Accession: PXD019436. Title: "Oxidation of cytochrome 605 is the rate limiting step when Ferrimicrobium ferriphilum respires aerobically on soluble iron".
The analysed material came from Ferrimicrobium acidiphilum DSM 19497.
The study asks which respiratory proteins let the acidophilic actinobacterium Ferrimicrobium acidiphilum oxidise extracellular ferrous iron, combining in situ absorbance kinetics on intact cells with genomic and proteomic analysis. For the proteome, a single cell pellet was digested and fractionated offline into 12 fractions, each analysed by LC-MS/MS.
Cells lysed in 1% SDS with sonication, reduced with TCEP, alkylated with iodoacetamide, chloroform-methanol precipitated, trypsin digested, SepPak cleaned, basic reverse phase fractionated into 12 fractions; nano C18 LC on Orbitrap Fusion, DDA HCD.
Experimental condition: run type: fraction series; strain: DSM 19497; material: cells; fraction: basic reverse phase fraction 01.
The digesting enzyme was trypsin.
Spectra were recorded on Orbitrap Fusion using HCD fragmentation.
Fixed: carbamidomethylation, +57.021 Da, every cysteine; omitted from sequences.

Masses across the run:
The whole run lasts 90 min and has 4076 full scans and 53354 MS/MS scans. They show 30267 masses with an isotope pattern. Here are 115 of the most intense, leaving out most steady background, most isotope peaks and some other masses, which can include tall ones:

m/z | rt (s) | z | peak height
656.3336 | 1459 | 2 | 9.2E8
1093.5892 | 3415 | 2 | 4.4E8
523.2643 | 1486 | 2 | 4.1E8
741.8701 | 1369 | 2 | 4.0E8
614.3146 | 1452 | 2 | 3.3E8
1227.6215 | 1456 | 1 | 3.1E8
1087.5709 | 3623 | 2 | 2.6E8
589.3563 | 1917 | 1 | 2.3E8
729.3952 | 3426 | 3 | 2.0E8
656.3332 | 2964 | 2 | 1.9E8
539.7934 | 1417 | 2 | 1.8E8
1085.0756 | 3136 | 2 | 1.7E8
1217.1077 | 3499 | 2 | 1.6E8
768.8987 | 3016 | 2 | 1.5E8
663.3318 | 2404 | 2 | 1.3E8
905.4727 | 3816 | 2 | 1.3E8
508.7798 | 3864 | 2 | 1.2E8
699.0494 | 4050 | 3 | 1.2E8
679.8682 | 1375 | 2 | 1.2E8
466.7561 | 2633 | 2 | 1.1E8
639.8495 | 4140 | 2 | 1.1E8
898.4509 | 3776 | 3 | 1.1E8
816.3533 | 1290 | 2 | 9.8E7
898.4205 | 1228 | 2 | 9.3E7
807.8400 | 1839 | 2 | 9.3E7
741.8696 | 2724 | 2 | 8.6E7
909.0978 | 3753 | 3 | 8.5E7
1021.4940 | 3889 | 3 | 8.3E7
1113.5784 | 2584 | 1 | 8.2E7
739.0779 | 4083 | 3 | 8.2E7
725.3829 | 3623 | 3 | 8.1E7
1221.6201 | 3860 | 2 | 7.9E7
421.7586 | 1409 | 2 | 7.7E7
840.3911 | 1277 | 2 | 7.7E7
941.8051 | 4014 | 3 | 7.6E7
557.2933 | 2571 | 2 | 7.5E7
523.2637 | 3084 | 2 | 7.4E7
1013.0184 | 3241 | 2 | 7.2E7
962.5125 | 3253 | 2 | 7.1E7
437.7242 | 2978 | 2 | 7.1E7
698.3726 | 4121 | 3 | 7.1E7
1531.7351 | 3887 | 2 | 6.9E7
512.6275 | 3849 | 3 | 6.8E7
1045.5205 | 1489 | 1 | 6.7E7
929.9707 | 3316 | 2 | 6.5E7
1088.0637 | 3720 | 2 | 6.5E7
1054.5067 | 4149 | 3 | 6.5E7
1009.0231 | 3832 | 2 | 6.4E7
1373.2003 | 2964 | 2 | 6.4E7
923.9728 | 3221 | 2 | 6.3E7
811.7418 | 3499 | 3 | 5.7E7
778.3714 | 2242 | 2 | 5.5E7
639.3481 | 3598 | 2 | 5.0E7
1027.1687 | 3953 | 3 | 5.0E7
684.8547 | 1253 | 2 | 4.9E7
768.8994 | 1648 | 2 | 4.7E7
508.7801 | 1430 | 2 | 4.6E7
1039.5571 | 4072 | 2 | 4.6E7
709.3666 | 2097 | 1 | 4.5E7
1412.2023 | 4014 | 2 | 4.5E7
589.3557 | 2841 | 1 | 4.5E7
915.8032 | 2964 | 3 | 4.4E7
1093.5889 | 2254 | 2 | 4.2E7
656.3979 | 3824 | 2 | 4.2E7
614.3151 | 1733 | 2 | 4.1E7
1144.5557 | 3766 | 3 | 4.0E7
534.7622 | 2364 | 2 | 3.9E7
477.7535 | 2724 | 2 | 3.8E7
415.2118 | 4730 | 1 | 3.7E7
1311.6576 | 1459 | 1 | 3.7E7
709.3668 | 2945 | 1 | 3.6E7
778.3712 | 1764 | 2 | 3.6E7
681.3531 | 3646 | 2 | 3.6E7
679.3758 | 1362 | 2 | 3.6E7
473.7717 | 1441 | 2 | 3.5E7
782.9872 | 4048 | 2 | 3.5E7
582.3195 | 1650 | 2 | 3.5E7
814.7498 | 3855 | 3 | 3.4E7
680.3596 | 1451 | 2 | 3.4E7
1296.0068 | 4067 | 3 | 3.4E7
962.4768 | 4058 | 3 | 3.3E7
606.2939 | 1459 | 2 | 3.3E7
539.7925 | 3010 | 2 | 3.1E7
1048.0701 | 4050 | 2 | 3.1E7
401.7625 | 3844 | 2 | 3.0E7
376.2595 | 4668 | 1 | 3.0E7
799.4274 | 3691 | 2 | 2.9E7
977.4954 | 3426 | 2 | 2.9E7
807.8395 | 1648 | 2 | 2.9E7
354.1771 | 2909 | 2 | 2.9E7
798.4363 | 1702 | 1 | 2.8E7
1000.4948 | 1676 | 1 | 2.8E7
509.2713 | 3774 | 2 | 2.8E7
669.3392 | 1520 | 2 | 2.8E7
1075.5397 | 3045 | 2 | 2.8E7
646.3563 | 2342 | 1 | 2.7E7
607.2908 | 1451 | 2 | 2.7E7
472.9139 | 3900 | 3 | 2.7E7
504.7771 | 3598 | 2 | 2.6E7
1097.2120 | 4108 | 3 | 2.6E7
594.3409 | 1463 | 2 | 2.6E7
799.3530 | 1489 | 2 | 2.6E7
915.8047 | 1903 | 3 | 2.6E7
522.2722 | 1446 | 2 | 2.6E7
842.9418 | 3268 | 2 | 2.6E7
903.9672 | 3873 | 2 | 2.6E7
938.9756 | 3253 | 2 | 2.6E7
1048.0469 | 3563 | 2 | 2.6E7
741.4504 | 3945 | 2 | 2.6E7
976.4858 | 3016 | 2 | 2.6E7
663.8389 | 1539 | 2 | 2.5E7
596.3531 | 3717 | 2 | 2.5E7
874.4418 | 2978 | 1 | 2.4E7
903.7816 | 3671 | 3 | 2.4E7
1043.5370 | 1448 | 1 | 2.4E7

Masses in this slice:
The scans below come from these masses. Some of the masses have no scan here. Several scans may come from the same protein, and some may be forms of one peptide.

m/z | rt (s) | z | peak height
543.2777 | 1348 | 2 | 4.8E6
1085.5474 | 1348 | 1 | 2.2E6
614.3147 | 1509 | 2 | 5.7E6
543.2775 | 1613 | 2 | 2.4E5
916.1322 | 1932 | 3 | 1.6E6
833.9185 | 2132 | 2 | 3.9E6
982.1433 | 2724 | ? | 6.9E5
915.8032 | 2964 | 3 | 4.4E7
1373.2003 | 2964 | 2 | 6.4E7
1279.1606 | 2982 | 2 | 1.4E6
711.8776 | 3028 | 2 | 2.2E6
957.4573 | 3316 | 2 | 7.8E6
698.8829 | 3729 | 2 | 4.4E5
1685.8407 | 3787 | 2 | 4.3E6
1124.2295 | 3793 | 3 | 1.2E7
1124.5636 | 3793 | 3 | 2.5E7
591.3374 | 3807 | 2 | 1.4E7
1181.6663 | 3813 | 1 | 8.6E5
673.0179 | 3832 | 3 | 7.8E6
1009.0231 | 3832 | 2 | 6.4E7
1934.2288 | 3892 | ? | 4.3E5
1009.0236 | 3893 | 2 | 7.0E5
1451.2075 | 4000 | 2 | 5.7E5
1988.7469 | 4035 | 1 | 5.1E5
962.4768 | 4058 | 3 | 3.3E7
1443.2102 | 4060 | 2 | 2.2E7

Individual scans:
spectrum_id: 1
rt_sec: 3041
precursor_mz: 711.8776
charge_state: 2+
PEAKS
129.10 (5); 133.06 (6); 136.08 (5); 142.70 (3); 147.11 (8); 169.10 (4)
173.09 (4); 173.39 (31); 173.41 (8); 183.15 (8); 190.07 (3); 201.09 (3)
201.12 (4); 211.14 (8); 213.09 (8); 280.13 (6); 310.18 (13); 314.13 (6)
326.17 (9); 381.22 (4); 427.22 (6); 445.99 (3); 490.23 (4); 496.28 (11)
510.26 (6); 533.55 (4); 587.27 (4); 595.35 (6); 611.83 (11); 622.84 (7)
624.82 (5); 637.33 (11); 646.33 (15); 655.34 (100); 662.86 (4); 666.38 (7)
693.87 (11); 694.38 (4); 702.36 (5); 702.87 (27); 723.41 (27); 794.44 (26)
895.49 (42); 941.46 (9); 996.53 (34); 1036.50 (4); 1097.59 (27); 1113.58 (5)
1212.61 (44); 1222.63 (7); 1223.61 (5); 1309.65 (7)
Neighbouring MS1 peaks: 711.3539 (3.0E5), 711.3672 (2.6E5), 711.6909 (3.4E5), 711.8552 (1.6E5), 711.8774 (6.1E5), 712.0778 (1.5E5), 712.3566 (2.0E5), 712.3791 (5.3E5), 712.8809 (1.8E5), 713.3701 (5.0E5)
Fragment assignments:
129.10,y1-H2O
136.08,Imm-Y
147.11,y1
173.09,internal-TA
183.15,a2
211.14,b2
213.09,internal-PD
310.18,y2
314.13,internal-PDT
326.17,b3
427.22,b4
496.28,y4
510.26,b5-H2O
587.27,internal-PDTTTA
595.35,y5
646.33,y13-H2O^2
655.34,y13^2
666.38,y6
702.87,parent-H2O^2
723.41,y7
794.44,y8
895.49,y9
996.53,y10
1097.59,y11
1113.58,b12
1212.61,y12
1309.65,y13
Suggested sequence: LPDTTTAGAVSVYK 99%
Source protein: Periplasmic oligopeptide-binding protein (oppA, A0A0D8FXN5)

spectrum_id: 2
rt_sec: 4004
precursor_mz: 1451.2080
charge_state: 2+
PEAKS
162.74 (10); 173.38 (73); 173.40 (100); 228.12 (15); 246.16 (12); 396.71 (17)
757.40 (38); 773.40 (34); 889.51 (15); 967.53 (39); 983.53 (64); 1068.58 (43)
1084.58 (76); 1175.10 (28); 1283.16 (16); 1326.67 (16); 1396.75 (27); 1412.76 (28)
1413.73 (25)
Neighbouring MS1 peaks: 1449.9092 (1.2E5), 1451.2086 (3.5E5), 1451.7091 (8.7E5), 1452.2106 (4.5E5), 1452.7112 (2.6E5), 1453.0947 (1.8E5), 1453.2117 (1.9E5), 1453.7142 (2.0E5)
Fragment assignments:
757.40,y6
967.53,y8
1068.58,y9
1175.10,y19-NH3^2
1396.75,y12
Suggested sequence: SYSPTW[Oxidation]FTYNELSQITPLPIAWDR 20%; else SYSPTWFTYNELSQITPLPIAW[Oxidation]DR 5%; else SYSPTWFTYNELSQITP[Oxidation]LPIAWDR 5%
The peaks do not settle the modification site.
Source protein: Periplasmic oligopeptide-binding protein (oppA, A0A0D8FXN5), if the peptide is right

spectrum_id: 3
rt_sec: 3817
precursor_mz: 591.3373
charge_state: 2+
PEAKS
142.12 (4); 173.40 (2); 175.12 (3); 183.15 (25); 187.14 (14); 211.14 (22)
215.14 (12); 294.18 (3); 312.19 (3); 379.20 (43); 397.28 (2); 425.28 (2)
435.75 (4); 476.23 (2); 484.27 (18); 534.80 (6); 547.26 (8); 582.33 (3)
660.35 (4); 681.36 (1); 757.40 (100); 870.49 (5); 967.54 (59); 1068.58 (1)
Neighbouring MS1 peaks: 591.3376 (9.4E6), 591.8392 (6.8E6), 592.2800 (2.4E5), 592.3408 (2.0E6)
Fragment assignments:
175.12,y1
183.15,internal-PL-CO
187.14,a2
211.14,internal-PL
215.14,b2
294.18,b3-H2O
312.19,b3
379.20,y6^2
397.28,a4
425.28,b4
435.75,y7^2
476.23,y3
484.27,y8^2
534.80,y9^2
547.26,y4
582.33,parent-H2O^2
660.35,y5
757.40,y6
870.49,y7
967.54,y8
1068.58,y9
Suggested sequence: ITPLPIAWDR 99%
Source protein: Periplasmic oligopeptide-binding protein (oppA, A0A0D8FXN5)

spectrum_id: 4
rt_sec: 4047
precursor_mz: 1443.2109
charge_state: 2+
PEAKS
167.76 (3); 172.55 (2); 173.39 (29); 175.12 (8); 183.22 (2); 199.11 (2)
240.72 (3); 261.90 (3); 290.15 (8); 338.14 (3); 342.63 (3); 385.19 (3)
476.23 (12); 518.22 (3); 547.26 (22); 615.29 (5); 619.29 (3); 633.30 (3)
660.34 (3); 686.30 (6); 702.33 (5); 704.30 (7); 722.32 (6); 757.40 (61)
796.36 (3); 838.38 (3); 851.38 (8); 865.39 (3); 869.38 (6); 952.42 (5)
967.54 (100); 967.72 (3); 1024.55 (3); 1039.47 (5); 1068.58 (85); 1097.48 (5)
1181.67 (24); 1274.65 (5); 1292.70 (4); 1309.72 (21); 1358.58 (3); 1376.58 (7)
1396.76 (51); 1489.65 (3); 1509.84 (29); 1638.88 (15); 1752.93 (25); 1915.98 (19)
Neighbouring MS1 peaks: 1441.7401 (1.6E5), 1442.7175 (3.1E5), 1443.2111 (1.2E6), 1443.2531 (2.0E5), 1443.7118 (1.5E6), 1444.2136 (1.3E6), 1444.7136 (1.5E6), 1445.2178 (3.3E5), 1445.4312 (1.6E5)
Compared with scan 3, the neutral mass is about 1703.75 Da heavier. The peaks in common include that scan's y1, y3, y4, y5, y6, y8 and y9.
Fragment assignments:
175.12,y1
199.11,internal-PT
290.15,y2
338.14,b3
385.19,internal-PTW
476.23,y3
518.22,b5-H2O
547.26,y4
633.30,internal-PTWFT
660.34,y5
704.30,b6-H2O
722.32,b6
757.40,y6
851.38,b7-H2O
869.38,b7
952.42,b8-H2O
967.54,y8
1068.58,y9
1181.67,y10
1274.65,y21^2
1292.70,y11-NH3
1309.72,y11
1358.58,b11-H2O
1376.58,b11
1396.76,y12
1489.65,b12
1509.84,y13
1638.88,y14
1752.93,y15
1915.98,y16
Suggested sequence: SYSPTWFTYNELSQITPLPIAWDR 99%
Source protein: Periplasmic oligopeptide-binding protein (oppA, A0A0D8FXN5)

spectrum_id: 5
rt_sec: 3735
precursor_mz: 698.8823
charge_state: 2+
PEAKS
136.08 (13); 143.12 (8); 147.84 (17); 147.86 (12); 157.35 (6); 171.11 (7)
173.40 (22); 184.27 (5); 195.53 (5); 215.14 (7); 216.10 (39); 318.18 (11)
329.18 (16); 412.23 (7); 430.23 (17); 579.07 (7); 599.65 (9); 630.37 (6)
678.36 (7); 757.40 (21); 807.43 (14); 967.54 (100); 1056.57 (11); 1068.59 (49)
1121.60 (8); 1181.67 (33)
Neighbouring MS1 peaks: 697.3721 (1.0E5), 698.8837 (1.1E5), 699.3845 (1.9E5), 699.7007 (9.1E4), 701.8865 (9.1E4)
Compared with scan 3, this peptide measures about 215.09 Da heavier. Recurring here: scan 3's y6, y8 and y9. Shifted by that mass: scan 3's b2 to 430.23 (b4 here).
Fragment assignments:
215.14,internal-IT
216.10,b2
329.18,b3
430.23,b4
757.40,y6
967.54,y8
1068.59,y9
1181.67,y10
Suggested sequence: SQITPLPIAWDR 85%
Source protein: Periplasmic oligopeptide-binding protein (oppA, A0A0D8FXN5)

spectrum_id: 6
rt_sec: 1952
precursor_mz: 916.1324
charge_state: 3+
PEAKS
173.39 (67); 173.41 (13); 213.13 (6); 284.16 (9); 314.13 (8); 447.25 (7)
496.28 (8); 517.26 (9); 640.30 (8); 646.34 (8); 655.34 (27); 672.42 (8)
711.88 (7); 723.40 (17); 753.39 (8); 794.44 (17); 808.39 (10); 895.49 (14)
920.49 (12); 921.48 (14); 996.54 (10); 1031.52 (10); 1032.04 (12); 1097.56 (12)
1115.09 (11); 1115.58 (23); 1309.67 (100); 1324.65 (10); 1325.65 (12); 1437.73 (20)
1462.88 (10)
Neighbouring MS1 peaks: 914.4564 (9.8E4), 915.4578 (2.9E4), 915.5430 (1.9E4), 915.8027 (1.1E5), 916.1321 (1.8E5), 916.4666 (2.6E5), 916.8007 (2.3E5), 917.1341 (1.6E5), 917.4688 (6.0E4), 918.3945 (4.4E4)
Compared with scan 1, this peptide measures about 1323.63 Da heavier. Shared peaks include that scan's y4, y7, y8, y9, y10, y11, y13 and y13^2.
Fragment assignments:
284.16,b3-H2O
496.28,y4
517.26,b5
646.34,y13-H2O^2
655.34,y13^2
711.88,y14^2
723.40,y7
794.44,y8
895.49,y9
996.54,y10
1031.52,y21^2
1097.56,y11
1115.58,y23^2
1309.67,y13
1324.65,b14
1325.65,b14 iso1
1437.73,b15
Suggested sequence: TSLSQPAPSPTAAN[Deamidated]LPDTTTAGAVSVYK 75%
Source protein: Periplasmic oligopeptide-binding protein (oppA, A0A0D8FXN5), if the peptide is right

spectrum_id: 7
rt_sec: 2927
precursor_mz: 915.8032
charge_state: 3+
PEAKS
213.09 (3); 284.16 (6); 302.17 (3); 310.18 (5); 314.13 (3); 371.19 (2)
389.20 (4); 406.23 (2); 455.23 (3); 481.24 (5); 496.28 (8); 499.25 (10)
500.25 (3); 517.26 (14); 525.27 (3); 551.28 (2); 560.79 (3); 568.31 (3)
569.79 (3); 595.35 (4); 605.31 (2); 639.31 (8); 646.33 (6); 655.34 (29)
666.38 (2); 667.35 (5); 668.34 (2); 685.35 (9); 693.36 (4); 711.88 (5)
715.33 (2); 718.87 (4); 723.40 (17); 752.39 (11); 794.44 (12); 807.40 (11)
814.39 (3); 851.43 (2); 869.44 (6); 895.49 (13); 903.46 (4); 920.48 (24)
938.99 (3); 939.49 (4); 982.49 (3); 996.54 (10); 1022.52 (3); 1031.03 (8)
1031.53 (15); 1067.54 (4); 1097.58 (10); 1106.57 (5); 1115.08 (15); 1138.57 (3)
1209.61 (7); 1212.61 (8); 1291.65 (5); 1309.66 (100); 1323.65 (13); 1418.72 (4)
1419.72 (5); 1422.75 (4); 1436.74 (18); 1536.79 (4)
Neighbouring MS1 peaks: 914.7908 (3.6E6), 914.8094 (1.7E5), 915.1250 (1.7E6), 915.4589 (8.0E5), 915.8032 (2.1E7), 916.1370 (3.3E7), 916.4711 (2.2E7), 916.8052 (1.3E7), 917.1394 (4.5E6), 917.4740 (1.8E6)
Relative to scan 1, the neutral mass is about 1322.65 Da heavier. The peaks in common include that scan's y7, y8, y9, y10, y11, y12, y13 and y13^2.
Fragment assignments:
213.09,internal-PD
284.16,b3-H2O
302.17,b3
310.18,y2
314.13,internal-PDT
371.19,b4-H2O
389.20,b4
455.23,internal-PTAAN
496.28,y4
499.25,b5-H2O
517.26,b5
525.27,internal-PSPTAA
551.28,internal-PAPSPT
568.31,internal-PTAANL
595.35,y5
646.33,y13-H2O^2
655.34,y13^2
666.38,y6
667.35,b7-H2O
685.35,b7
711.88,y14^2
723.40,y7
794.44,y8
851.43,b9-H2O
869.44,b9
895.49,y9
938.99,y19^2
939.49,y19^2 iso1
996.54,y10
1022.52,y21-NH3^2
1031.03,y21^2
1031.53,y21^2 iso1
1067.54,b11
1097.58,y11
1106.57,y23-NH3^2
1115.08,y23^2
1138.57,b12
1209.61,b13
1212.61,y12
1291.65,y13-H2O
1309.66,y13
1323.65,b14
1418.72,b15-H2O
1419.72,b15-NH3
1422.75,y14
1436.74,b15
1536.79,y15
Suggested sequence: TSLSQPAPSPTAANLPDTTTAGAVSVYK 99%
Source protein: Periplasmic oligopeptide-binding protein (oppA, A0A0D8FXN5)

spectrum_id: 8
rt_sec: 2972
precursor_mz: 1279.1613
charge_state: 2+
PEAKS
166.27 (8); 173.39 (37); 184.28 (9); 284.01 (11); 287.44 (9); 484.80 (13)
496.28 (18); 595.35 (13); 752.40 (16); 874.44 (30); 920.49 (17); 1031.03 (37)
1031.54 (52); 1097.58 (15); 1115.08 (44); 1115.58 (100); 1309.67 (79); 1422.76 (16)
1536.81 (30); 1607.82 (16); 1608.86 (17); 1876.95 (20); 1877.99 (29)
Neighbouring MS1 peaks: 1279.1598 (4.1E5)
Compared with scan 7, the neutral mass is about 188.08 Da lighter. Recurring here: that scan's y4, y5, y11, y13, y14, y15, y21^2 and y23^2.
Fragment assignments:
496.28,y4
595.35,y5
1031.03,y21^2
1031.54,y21^2 iso1
1097.58,y11
1115.08,y23^2
1115.58,y23^2 iso1
1309.67,y13
1422.76,y14
1536.81,y15
1607.82,y16
1876.95,y19
Suggested sequence: LSQPAPSPTAANLPDTTTAGAVSVYK 90%
Source protein: Periplasmic oligopeptide-binding protein (oppA, A0A0D8FXN5)

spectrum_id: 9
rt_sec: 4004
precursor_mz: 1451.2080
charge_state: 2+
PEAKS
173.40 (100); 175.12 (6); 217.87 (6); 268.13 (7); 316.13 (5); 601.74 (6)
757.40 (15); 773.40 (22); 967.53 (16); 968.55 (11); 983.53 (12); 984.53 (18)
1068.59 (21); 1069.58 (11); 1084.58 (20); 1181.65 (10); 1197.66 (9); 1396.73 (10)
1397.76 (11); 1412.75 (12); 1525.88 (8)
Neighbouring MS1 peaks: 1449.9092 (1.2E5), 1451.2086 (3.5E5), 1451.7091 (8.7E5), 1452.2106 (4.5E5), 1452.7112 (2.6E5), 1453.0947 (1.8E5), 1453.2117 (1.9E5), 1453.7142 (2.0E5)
Fragment assignments:
175.12,y1
773.40,y6
983.53,y8
1084.58,y9
1197.66,y10
1412.75,y12
Suggested sequence: SYSPTWFTYNELSQITPLPIAW[Oxidation]DR 30%; else SYSPTWFTYNELSQITP[Oxidation]LPIAWDR 5%; else SYSPTWFTYNELSQITPLP[Oxidation]IAWDR 5%
The peaks do not settle the modification site.
Source protein: Periplasmic oligopeptide-binding protein (oppA, A0A0D8FXN5), if the peptide is right

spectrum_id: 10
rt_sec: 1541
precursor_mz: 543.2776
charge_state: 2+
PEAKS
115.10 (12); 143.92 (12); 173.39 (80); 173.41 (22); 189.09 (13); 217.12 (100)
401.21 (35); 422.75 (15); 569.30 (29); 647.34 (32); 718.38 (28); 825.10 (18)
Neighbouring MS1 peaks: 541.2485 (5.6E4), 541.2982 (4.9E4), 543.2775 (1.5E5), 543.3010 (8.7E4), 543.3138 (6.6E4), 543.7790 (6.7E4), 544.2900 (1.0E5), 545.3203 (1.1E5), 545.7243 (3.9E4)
Fragment assignments:
189.09,b2
217.12,y2
401.21,y4
569.30,y6
Suggested sequence: TSLSQPAPSPT 90%
Source protein: Periplasmic oligopeptide-binding protein (oppA, A0A0D8FXN5)

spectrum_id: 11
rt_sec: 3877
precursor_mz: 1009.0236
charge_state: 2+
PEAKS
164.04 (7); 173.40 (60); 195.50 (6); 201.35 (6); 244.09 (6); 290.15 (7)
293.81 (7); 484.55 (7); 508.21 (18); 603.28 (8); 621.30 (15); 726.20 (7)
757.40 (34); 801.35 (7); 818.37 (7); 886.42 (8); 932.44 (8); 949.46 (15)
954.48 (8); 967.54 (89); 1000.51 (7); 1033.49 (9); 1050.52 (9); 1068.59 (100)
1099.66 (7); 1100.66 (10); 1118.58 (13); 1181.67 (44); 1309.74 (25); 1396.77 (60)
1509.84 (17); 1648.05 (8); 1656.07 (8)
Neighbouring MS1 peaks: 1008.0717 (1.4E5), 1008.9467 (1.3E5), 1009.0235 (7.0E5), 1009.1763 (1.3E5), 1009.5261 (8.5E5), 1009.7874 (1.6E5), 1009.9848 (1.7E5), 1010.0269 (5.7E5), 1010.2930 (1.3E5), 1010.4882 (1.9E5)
Compared with scan 5, the neutral mass is about 620.28 Da heavier. The peaks in common include that scan's y6, y8, y9 and y10. Moved by the same mass: scan 5's b3 to 949.46 (b8 here), b4 to 1050.52 (b9 here).
Fragment assignments:
244.09,internal-NE
290.15,y2
508.21,b4
603.28,b5-H2O
621.30,b5
757.40,y6
818.37,b7-H2O
932.44,b8-NH3
949.46,b8
967.54,y8
1000.51,parent-NH3^2
1033.49,b9-NH3
1050.52,b9
1068.59,y9
1181.67,y10
1309.74,y11
1396.77,y12
1509.84,y13
Suggested sequence: TYNELSQITPLPIAWDR 99%
Source protein: Periplasmic oligopeptide-binding protein (oppA, A0A0D8FXN5)

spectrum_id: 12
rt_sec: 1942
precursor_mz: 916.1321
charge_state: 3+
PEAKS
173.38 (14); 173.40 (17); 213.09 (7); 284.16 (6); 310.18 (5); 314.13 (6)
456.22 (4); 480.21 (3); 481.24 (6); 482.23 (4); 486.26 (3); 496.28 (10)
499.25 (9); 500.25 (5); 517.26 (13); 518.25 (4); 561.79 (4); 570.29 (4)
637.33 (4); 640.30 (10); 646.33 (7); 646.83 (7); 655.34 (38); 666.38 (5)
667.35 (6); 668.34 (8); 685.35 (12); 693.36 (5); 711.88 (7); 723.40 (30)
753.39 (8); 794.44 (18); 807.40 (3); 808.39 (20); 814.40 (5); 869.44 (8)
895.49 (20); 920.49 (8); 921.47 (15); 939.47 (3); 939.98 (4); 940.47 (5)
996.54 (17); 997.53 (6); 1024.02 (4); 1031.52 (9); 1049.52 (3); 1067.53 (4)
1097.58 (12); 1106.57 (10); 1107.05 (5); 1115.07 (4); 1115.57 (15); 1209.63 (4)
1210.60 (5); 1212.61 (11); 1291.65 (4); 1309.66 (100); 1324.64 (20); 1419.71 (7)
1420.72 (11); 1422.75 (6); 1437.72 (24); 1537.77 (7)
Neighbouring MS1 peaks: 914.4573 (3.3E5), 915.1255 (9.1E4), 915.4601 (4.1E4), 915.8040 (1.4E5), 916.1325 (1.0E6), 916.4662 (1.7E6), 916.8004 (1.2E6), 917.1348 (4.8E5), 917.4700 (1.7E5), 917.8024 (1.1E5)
Against scan 7, this peptide measures about 0.99 Da heavier. Recurring here: that scan's y9, y10, y11, y12, y13, y13^2, y14 and y14^2. Moved by the same mass, divided by the ion's charge: scan 7's b14 to 1324.64, b15 to 1437.72, y15 to 1537.77, y19^2 to 939.47, y21^2 to 1031.52.
Fragment assignments:
213.09,internal-PD
284.16,b3-H2O
310.18,y2
314.13,internal-PDT
496.28,y4
499.25,b5-H2O
517.26,b5
646.33,y13-H2O^2
646.83,y13-NH3^2
655.34,y13^2
666.38,y6
667.35,b7-H2O
685.35,b7
711.88,y14^2
723.40,y7
794.44,y8
869.44,b9
895.49,y9
939.47,y19^2
996.54,y10
1031.52,y21^2
1049.52,b11-H2O
1067.53,b11
1097.58,y11
1106.57,y23-H2O^2
1107.05,y23-NH3^2
1115.57,y23^2
1212.61,y12
1291.65,y13-H2O
1309.66,y13
1324.64,b14
1419.71,b15-H2O
1420.72,b15-H2O iso1
1422.75,y14
1437.72,b15
1537.77,y15
Suggested sequence: TSLSQPAPSPTAAN[Deamidated]LPDTTTAGAVSVYK 95%
Source protein: Periplasmic oligopeptide-binding protein (oppA, A0A0D8FXN5)

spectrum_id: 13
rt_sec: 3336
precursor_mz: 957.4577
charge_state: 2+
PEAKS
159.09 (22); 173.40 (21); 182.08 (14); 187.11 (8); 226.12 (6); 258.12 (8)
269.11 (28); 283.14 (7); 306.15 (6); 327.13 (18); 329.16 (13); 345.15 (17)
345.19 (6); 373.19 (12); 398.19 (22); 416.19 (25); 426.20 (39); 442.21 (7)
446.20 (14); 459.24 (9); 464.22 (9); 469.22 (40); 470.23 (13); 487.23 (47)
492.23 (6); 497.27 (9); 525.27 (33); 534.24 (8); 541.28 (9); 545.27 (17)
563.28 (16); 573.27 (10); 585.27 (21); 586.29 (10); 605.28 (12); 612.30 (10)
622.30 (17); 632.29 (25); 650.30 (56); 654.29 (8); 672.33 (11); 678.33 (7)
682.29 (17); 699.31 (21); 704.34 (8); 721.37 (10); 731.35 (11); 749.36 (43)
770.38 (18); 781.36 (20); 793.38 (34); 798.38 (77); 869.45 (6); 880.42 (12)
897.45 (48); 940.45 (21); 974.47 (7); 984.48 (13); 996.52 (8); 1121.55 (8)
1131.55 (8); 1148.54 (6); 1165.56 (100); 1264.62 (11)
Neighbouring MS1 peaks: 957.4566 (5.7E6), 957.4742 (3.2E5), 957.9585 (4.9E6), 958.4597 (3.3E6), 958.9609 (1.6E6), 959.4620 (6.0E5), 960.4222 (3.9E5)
Fragment assignments:
159.09,Imm-W
182.08,y1
187.11,internal-VS
226.12,internal-PGA
258.12,internal-AW
269.11,y2
306.15,internal-AAY
327.13,internal-PDN
329.16,internal-AWA
345.15,b3
373.19,internal-PGAF
416.19,b4
426.20,internal-PDNV
459.24,a5
469.22,b5-H2O
487.23,b5
525.27,internal-PDNVV
563.28,y5-H2O
585.27,internal-PGAFPD
612.30,internal-PDNVVS
622.30,a6
632.29,b6-H2O
650.30,b6
721.37,a7
731.35,b7-H2O
749.36,b7
793.38,y7
940.45,y8
974.47,b10
1121.55,b11
1148.54,y11-NH3
1165.56,y11
1264.62,y12
Suggested sequence: SAWAAYVPGAFPDNVVSY 99%
Source protein: Periplasmic oligopeptide-binding protein (oppA, A0A0D8FXN5)

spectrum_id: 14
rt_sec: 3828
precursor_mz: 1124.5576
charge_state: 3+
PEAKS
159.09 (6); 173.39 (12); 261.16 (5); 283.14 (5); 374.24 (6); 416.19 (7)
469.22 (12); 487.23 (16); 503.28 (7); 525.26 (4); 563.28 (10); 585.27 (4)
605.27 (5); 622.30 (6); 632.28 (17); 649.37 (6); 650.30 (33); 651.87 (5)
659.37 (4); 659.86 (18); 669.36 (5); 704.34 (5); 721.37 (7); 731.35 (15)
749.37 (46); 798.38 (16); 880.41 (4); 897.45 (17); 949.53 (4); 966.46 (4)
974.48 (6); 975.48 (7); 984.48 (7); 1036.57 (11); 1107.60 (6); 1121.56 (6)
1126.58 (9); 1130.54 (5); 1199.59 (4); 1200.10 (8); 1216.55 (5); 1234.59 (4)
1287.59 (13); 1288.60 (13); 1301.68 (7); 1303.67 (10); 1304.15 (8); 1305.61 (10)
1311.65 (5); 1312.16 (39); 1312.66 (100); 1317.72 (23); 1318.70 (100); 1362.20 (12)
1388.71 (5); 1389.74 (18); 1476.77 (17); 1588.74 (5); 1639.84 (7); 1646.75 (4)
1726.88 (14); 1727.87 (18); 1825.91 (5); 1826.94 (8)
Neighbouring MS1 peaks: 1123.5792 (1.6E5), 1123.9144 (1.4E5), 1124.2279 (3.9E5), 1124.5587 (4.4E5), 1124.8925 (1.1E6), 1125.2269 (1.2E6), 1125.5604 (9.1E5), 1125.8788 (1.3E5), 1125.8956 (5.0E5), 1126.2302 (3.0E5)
Relative to scan 13, the neutral mass is about 1457.75 Da heavier. Shared peaks include scan 13's b4, b5, b6, b7, b10 and b11. Shifted by that mass: scan 13's y1 to 1639.84 (y15 here), y2 to 1726.88 (y16 here).
Fragment assignments:
159.09,Imm-W
261.16,y2
283.14,internal-APN
374.24,y3
416.19,b4
469.22,b5-H2O
487.23,b5
503.28,y4
525.26,internal-PDNVV
585.27,internal-PGAFPD
622.30,a6
632.28,b6-H2O
650.30,b6
659.86,y12^2
721.37,a7
731.35,b7-H2O
749.37,b7
949.53,y8
974.48,b10
975.48,b10 iso1
1036.57,y9
1107.60,y10
1121.56,b11
1199.59,y22^2
1200.10,y22^2 iso1
1301.68,y12-NH3
1312.16,y25^2
1312.66,y25^2 iso1
1318.70,y12
1389.74,y13
1476.77,y14
1639.84,y15
1726.88,y16
1727.87,y16 iso1
1825.91,y17
Suggested sequence: SAWAAYVPGAFPDNVVSYSAPNASTVVFQ[Deamidated]LNK 90%
Source protein: Periplasmic oligopeptide-binding protein (oppA, A0A0D8FXN5)

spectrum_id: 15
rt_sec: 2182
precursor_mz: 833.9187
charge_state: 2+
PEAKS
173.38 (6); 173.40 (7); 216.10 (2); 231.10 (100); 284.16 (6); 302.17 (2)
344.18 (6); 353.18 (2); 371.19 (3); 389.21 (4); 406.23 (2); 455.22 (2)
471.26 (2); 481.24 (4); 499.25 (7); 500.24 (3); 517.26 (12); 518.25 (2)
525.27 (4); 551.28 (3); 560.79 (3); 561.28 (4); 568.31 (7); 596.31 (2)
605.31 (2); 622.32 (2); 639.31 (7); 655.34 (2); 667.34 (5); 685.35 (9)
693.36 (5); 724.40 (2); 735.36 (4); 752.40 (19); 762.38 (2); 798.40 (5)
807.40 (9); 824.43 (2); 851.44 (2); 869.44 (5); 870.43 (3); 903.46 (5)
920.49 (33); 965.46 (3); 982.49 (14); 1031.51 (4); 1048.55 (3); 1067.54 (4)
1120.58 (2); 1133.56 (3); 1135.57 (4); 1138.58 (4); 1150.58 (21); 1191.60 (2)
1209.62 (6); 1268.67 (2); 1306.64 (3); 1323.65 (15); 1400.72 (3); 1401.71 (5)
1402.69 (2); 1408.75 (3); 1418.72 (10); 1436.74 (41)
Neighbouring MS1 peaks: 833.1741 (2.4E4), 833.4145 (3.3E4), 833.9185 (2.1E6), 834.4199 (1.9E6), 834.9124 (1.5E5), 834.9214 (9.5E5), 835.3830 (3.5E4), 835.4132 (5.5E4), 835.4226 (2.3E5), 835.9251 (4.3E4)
Relative to scan 10, this peptide measures about 581.28 Da heavier. Shifted by that mass: scan 10's y2 to 798.40 (y8 here), y4 to 982.49 (y10 here), y6 to 1150.58 (y12 here).
Fragment assignments:
216.10,internal-SQ
231.10,y2
284.16,b3-H2O
302.17,b3
344.18,y3
353.18,internal-PAPS
371.19,b4-H2O
389.21,b4
455.22,internal-PTAAN
499.25,b5-H2O
500.24,b5-NH3
517.26,b5
525.27,internal-PSPTAA
551.28,internal-PAPSPT
568.31,internal-PTAANL
596.31,b6-H2O
667.34,b7-H2O
685.35,b7
798.40,y8
869.44,b9
965.46,y10-NH3
982.49,y10
1067.54,b11
1133.56,y12-NH3
1138.58,b12
1150.58,y12
1191.60,b13-H2O
1209.62,b13
1306.64,b14-NH3
1323.65,b14
1408.75,a15
1418.72,b15-H2O
1436.74,b15
Suggested sequence: TSLSQPAPSPTAANLPD 99%
Source protein: Periplasmic oligopeptide-binding protein (oppA, A0A0D8FXN5)

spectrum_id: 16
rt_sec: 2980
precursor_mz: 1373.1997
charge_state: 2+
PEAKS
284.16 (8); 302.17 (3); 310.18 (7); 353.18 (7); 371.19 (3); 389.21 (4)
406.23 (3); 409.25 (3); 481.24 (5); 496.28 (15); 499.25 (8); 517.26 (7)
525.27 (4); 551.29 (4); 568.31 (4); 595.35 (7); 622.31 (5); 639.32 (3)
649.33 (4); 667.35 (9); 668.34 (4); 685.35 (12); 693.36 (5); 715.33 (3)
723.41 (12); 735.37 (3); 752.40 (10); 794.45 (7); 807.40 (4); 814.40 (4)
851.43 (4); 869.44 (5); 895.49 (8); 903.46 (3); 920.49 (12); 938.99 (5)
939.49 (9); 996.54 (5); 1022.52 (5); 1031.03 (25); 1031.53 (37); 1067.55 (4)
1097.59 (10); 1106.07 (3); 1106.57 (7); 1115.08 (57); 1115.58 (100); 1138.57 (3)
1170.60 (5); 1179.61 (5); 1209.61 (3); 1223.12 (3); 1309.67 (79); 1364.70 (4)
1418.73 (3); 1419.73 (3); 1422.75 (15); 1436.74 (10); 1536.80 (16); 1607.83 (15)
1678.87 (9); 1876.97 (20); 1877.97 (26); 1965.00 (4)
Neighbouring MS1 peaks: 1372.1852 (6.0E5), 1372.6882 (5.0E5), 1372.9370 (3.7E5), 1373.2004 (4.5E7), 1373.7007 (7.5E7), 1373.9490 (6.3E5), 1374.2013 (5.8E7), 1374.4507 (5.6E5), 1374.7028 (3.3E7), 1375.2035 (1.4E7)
Same neutral mass as scan 7, at another charge. The peaks in common include scan 7's y10, y11, y13, y14, y15, y19^2, y21^2 and y23^2.
Fragment assignments:
284.16,b3-H2O
302.17,b3
310.18,y2
353.18,internal-PAPS
371.19,b4-H2O
389.21,b4
409.25,y3
496.28,y4
499.25,b5-H2O
517.26,b5
525.27,internal-PSPTAA
551.29,internal-PAPSPT
568.31,internal-PTAANL
595.35,y5
667.35,b7-H2O
685.35,b7
723.41,y7
794.45,y8
851.43,b9-H2O
869.44,b9
895.49,y9
938.99,y19^2
939.49,y19^2 iso1
996.54,y10
1022.52,y21-NH3^2
1031.03,y21^2
1031.53,y21^2 iso1
1067.55,b11
1097.59,y11
1106.07,y23-H2O^2
1106.57,y23-NH3^2
1115.08,y23^2
1115.58,y23^2 iso1
1138.57,b12
1209.61,b13
1309.67,y13
1364.70,parent-NH3^2
1418.73,b15-H2O
1419.73,b15-NH3
1422.75,y14
1436.74,b15
1536.80,y15
1607.83,y16
1678.87,y17
1876.97,y19
1877.97,y19 iso1
Suggested sequence: TSLSQPAPSPTAANLPDTTTAGAVSVYK 99%
Source protein: Periplasmic oligopeptide-binding protein (oppA, A0A0D8FXN5)

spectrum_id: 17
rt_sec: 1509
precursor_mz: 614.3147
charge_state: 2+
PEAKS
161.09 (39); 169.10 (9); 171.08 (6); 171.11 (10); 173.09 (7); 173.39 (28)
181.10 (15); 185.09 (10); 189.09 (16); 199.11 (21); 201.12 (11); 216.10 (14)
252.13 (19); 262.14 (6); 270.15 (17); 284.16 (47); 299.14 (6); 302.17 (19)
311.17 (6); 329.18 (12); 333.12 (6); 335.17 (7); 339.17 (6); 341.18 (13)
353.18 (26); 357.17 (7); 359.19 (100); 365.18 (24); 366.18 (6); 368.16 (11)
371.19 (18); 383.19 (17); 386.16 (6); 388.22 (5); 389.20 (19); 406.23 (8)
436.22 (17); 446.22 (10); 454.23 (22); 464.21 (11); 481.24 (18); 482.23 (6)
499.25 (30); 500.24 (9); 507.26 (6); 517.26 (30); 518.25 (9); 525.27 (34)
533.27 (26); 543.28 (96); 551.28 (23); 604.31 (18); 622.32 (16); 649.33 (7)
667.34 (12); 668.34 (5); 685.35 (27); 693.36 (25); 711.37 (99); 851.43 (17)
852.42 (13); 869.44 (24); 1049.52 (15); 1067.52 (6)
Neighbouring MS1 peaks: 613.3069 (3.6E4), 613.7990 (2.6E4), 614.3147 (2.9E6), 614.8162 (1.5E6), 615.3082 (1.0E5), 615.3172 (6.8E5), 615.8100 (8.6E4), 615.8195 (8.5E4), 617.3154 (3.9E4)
Compared with scan 10, the neutral mass is about 142.07 Da heavier. Recurring here: that scan's b2. Shifted by that mass: that scan's y2 to 359.19 (y4 here), y4 to 543.28 (y6 here), y6 to 711.37 (y8 here).
Fragment assignments:
161.09,y2
169.10,internal-PA
171.08,b2-H2O
171.11,internal-PT-CO
173.09,internal-TA
181.10,internal-PT-H2O
185.09,internal-PS
189.09,b2
199.11,internal-PT
201.12,internal-SL
216.10,internal-SQ
252.13,internal-PTA-H2O
262.14,y3
270.15,internal-PTA
284.16,b3-H2O
302.17,b3
311.17,internal-LSQ-H2O
329.18,internal-LSQ
341.18,y4-H2O
353.18,internal-PAPS
357.17,internal-SPTA
359.19,y4
371.19,b4-H2O
383.19,internal-PSPT
389.20,b4
446.22,y5
454.23,internal-PSPTA
499.25,b5-H2O
500.24,b5-NH3
517.26,b5
525.27,y6-H2O
543.28,y6
551.28,internal-PAPSPT
667.34,b7-H2O
668.34,b7-NH3
685.35,b7
693.36,y8-H2O
711.37,y8
851.43,b9-H2O
852.42,b9-NH3
869.44,b9
1049.52,b11-H2O
1067.52,b11
Suggested sequence: TSLSQPAPSPTAA 99%
Source protein: Periplasmic oligopeptide-binding protein (oppA, A0A0D8FXN5)

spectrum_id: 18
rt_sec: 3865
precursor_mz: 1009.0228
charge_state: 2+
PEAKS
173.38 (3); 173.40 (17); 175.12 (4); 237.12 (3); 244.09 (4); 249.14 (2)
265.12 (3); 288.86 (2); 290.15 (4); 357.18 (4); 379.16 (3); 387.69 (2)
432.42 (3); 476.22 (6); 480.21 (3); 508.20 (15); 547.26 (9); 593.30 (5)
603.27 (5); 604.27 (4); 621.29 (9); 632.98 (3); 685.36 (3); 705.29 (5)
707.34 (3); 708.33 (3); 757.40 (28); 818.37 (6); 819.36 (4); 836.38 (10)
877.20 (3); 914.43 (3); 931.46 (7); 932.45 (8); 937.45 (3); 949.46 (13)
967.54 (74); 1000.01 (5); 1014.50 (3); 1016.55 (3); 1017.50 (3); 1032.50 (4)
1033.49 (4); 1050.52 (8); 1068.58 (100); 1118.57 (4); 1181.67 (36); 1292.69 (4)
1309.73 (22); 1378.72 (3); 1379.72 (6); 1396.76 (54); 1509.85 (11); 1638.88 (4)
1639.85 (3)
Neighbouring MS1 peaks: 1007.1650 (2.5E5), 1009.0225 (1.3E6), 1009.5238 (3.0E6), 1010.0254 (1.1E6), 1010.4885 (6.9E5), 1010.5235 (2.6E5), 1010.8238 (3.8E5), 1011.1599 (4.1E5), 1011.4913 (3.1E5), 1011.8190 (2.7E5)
The same precursor as scan 11 and at about the same time. The peaks in common include that scan's y2, y6, y8, y9, y10, y11, y12 and y13.
Fragment assignments:
175.12,y1
237.12,a2
244.09,internal-NE
265.12,b2
290.15,y2
357.18,internal-NEL
379.16,b3
476.22,y3
480.21,a4
508.20,b4
547.26,y4
593.30,a5
603.27,b5-H2O
604.27,b5-NH3
621.29,b5
708.33,b6
757.40,y6
818.37,b7-H2O
819.36,b7-NH3
836.38,b7
931.46,b8-H2O
932.45,b8-NH3
949.46,b8
967.54,y8
1000.01,parent-H2O^2
1032.50,b9-H2O
1033.49,b9-NH3
1068.58,y9
1181.67,y10
1292.69,y11-NH3
1309.73,y11
1396.76,y12
1509.85,y13
1638.88,y14
Suggested sequence: TYNELSQITPLPIAWDR 99%
Source protein: Periplasmic oligopeptide-binding protein (oppA, A0A0D8FXN5)

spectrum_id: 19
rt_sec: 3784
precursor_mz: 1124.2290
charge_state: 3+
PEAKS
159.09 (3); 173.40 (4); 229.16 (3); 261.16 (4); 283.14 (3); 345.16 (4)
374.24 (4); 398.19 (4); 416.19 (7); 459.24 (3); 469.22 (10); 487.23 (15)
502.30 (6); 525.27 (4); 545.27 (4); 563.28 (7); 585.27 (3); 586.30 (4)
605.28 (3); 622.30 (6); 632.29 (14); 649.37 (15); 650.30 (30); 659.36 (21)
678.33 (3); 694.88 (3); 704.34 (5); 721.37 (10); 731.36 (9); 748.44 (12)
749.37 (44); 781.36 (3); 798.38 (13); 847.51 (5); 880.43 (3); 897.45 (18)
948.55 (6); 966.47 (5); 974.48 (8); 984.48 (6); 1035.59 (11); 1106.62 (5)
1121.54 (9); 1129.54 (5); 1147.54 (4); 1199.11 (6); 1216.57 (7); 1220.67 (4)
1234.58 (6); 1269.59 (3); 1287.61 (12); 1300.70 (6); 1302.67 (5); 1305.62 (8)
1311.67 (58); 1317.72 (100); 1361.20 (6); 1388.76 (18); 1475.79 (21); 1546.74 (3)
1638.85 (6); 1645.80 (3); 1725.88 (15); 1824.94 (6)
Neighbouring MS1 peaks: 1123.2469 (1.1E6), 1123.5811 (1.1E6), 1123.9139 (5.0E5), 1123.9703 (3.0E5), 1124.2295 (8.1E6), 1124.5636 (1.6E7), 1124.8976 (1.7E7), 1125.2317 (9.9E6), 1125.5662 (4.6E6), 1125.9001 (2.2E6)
Compared with scan 14, this peptide measures about 0.99 Da lighter. Recurring here: scan 14's b4, b5, b6, b7, b10, b11, y2 and y3. Shifted by that mass: that scan's y4 to 502.30, y8 to 948.55, y9 to 1035.59, y10 to 1106.62, y12 to 1317.72.
Fragment assignments:
159.09,Imm-W
261.16,y2
283.14,internal-APN
345.16,b3
374.24,y3
398.19,b4-H2O
416.19,b4
459.24,a5
469.22,b5-H2O
487.23,b5
502.30,y4
525.27,internal-PDNVV
585.27,internal-PGAFPD
622.30,a6
632.29,b6-H2O
649.37,y5
650.30,b6
659.36,y12^2
694.88,y13^2
721.37,a7
731.36,b7-H2O
748.44,y6
749.37,b7
847.51,y7
948.55,y8
974.48,b10
1035.59,y9
1106.62,y10
1121.54,b11
1199.11,y22^2
1220.67,y11
1300.70,y12-NH3
1302.67,y25-H2O^2
1311.67,y25^2
1317.72,y12
1361.20,y26^2
1388.76,y13
1475.79,y14
1546.74,b15
1638.85,y15
1645.80,b16
1725.88,y16
1824.94,y17
Suggested sequence: SAWAAYVPGAFPDNVVSYSAPNASTVVFQLNK 99%
Source protein: Periplasmic oligopeptide-binding protein (oppA, A0A0D8FXN5)

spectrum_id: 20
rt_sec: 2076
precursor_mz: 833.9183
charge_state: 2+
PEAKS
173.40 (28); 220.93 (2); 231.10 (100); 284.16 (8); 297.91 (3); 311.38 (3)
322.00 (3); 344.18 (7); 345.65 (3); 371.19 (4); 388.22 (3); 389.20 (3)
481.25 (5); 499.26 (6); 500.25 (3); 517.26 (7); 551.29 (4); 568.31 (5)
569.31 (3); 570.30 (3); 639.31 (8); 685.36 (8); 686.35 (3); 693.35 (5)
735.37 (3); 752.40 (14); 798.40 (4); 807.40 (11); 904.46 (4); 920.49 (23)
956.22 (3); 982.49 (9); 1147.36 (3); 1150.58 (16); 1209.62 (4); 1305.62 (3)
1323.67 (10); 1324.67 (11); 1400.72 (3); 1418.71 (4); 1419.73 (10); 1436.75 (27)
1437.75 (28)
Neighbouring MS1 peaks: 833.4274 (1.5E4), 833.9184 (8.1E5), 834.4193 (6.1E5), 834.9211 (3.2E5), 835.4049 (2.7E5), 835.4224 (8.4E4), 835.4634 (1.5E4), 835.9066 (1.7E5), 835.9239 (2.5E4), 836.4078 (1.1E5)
The same precursor as scan 15, but 2 min earlier. The peaks in common include that scan's b13, b14, b15, y2, y3, y8, y10 and y12.
Fragment assignments:
231.10,y2
284.16,b3-H2O
344.18,y3
371.19,b4-H2O
389.20,b4
499.26,b5-H2O
517.26,b5
551.29,internal-PAPSPT
568.31,internal-PTAANL
685.36,b7
798.40,y8
982.49,y10
1150.58,y12
1209.62,b13
1323.67,b14
1324.67,b14 iso1
1418.71,b15-H2O
1419.73,b15-NH3
1436.75,b15
1437.75,b15 iso1
Suggested sequence: TSLSQPAPSPTAANLPD 90%
Source protein: Periplasmic oligopeptide-binding protein (oppA, A0A0D8FXN5)

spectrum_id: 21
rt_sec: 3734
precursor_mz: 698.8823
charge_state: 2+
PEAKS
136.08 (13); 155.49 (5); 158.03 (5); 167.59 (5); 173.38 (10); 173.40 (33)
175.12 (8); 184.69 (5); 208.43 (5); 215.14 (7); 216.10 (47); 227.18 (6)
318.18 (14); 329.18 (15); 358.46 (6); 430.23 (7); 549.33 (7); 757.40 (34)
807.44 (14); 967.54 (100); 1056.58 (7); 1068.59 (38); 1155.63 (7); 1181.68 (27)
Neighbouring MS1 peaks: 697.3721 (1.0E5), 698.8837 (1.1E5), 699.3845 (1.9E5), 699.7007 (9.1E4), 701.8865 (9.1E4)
Same precursor as scan 5 and at about the same time. Shared peaks include that scan's b2, b3, b4, y6, y8, y9 and y10.
Fragment assignments:
175.12,y1
215.14,internal-IT
216.10,b2
329.18,b3
430.23,b4
757.40,y6
967.54,y8
1068.59,y9
1181.68,y10
Suggested sequence: SQITPLPIAWDR 90%
Source protein: Periplasmic oligopeptide-binding protein (oppA, A0A0D8FXN5)

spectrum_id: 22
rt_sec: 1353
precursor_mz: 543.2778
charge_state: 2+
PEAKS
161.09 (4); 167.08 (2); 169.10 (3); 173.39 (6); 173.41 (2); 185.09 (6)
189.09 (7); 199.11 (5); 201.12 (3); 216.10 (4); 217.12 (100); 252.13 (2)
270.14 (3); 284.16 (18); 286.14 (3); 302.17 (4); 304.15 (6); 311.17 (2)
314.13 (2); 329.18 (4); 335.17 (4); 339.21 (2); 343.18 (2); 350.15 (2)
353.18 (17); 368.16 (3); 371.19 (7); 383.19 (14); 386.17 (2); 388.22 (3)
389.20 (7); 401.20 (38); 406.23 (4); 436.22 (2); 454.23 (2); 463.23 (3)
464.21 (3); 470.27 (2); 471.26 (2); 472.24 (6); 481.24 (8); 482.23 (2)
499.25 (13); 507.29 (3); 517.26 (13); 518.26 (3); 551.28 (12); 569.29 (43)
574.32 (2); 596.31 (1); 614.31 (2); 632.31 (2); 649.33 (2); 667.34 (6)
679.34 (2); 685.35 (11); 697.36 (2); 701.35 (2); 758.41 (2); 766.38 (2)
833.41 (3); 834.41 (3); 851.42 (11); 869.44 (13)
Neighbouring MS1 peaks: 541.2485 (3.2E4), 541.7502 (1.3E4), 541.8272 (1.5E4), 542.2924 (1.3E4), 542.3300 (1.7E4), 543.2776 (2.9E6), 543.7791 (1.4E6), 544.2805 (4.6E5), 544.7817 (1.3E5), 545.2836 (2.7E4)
The same precursor as scan 10, but 3 min earlier. Recurring here: scan 10's b2, y2, y4 and y6.
Fragment assignments:
161.09,a2
167.08,internal-PS-H2O
169.10,internal-PA
185.09,internal-PS
189.09,b2
199.11,y2-H2O
201.12,internal-SL
216.10,internal-SQ
217.12,y2
284.16,b3-H2O
286.14,y3-H2O
302.17,b3
304.15,y3
311.17,internal-LSQ-H2O
329.18,internal-LSQ
353.18,internal-PAPS
371.19,b4-H2O
383.19,y4-H2O
389.20,b4
401.20,y4
454.23,y5-H2O
472.24,y5
499.25,b5-H2O
517.26,b5
551.28,y6-H2O
569.29,y6
596.31,b6-H2O
614.31,b6
667.34,b7-H2O
679.34,y7-H2O
685.35,b7
766.38,y8-H2O
851.42,b9-H2O
869.44,b9
Suggested sequence: TSLSQPAPSPT 99%
Source protein: Periplasmic oligopeptide-binding protein (oppA, A0A0D8FXN5)

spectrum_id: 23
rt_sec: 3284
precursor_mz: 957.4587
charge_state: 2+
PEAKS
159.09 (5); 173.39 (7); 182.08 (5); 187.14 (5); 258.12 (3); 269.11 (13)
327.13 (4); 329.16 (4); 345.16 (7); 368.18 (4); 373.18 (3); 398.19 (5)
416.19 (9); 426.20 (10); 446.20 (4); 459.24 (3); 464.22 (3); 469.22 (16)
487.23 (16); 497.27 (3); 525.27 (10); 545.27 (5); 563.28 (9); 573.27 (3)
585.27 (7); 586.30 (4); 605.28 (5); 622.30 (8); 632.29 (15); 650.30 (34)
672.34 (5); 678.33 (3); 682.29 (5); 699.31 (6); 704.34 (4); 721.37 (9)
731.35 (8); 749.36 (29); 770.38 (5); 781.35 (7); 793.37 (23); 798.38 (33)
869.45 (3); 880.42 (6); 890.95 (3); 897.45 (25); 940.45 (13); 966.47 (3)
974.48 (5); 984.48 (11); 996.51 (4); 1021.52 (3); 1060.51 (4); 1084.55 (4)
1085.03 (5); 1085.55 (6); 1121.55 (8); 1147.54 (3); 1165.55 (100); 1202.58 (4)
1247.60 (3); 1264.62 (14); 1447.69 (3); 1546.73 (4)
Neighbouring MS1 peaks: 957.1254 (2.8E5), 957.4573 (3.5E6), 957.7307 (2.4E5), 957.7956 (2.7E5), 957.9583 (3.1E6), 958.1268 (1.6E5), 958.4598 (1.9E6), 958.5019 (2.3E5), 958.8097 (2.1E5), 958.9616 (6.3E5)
The same precursor as scan 13. The peaks in common include scan 13's b10, b11, y1, y2, y7, y8, y11 and y12.
Fragment assignments:
159.09,Imm-W
182.08,y1
258.12,internal-AW
269.11,y2
327.13,internal-PDN
329.16,internal-AWA
345.16,b3
368.18,y3
373.18,internal-PGAF
398.19,b4-H2O
416.19,b4
426.20,internal-PDNV
459.24,a5
469.22,b5-H2O
487.23,b5
525.27,internal-PDNVV
563.28,y5-H2O
585.27,internal-PGAFPD
622.30,a6
632.29,b6-H2O
650.30,b6
721.37,a7
731.35,b7-H2O
749.36,b7
793.37,y7
940.45,y8
974.48,b10
1121.55,b11
1147.54,y11-H2O
1165.55,y11
1247.60,y12-NH3
1264.62,y12
1546.73,b15
Suggested sequence: SAWAAYVPGAFPDNVVSY 99%
Source protein: Periplasmic oligopeptide-binding protein (oppA, A0A0D8FXN5)

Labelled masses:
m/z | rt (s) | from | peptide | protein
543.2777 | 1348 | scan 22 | TSLSQPAPSPT | oppA
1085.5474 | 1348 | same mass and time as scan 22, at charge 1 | TSLSQPAPSPT | oppA
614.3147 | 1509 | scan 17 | TSLSQPAPSPTAA | oppA
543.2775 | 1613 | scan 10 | TSLSQPAPSPT | oppA
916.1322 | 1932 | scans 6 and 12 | TSLSQPAPSPTAAN[Deamidated]LPDTTTAGAVSVYK | oppA
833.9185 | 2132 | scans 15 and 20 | TSLSQPAPSPTAANLPD | oppA
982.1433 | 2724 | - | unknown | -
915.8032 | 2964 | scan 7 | TSLSQPAPSPTAANLPDTTTAGAVSVYK | oppA
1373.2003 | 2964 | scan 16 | TSLSQPAPSPTAANLPDTTTAGAVSVYK | oppA
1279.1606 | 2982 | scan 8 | LSQPAPSPTAANLPDTTTAGAVSVYK | oppA
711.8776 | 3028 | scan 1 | LPDTTTAGAVSVYK | oppA
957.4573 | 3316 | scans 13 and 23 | SAWAAYVPGAFPDNVVSY | oppA
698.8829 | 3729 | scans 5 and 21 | SQITPLPIAWDR | oppA
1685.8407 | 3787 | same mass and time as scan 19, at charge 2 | SAWAAYVPGAFPDNVVSYSAPNASTVVFQLNK | oppA
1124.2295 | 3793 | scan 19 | SAWAAYVPGAFPDNVVSYSAPNASTVVFQLNK | oppA
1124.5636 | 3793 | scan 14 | SAWAAYVPGAFPDNVVSYSAPNASTVVFQ[Deamidated]LNK | oppA
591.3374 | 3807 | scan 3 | ITPLPIAWDR | oppA
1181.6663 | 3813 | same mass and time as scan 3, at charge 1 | ITPLPIAWDR | oppA
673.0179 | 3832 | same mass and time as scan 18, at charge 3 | TYNELSQITPLPIAWDR | oppA
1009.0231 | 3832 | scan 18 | TYNELSQITPLPIAWDR | oppA
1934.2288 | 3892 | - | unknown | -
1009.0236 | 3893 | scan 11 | TYNELSQITPLPIAWDR | oppA
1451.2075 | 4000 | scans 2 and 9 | SYSPTWFTYNELSQITPLPIAW[Oxidation]DR (only a guess) | oppA, if the peptide is right
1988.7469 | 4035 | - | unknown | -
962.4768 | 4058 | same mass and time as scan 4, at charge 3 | SYSPTWFTYNELSQITPLPIAWDR | oppA
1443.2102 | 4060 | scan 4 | SYSPTWFTYNELSQITPLPIAWDR | oppA

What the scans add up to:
- Scans 1, 3, 4, 5, 7, 8, 10, 11, 12, 13, 14, 15, 16, 17, 18, 19, 20, 21, 22 and 23: 12 peptides of Periplasmic oligopeptide-binding protein (oppA, A0A0D8FXN5). These scans cover residues 159-242 of its 626 residues. Scans 2, 6 and 9 may belong here too.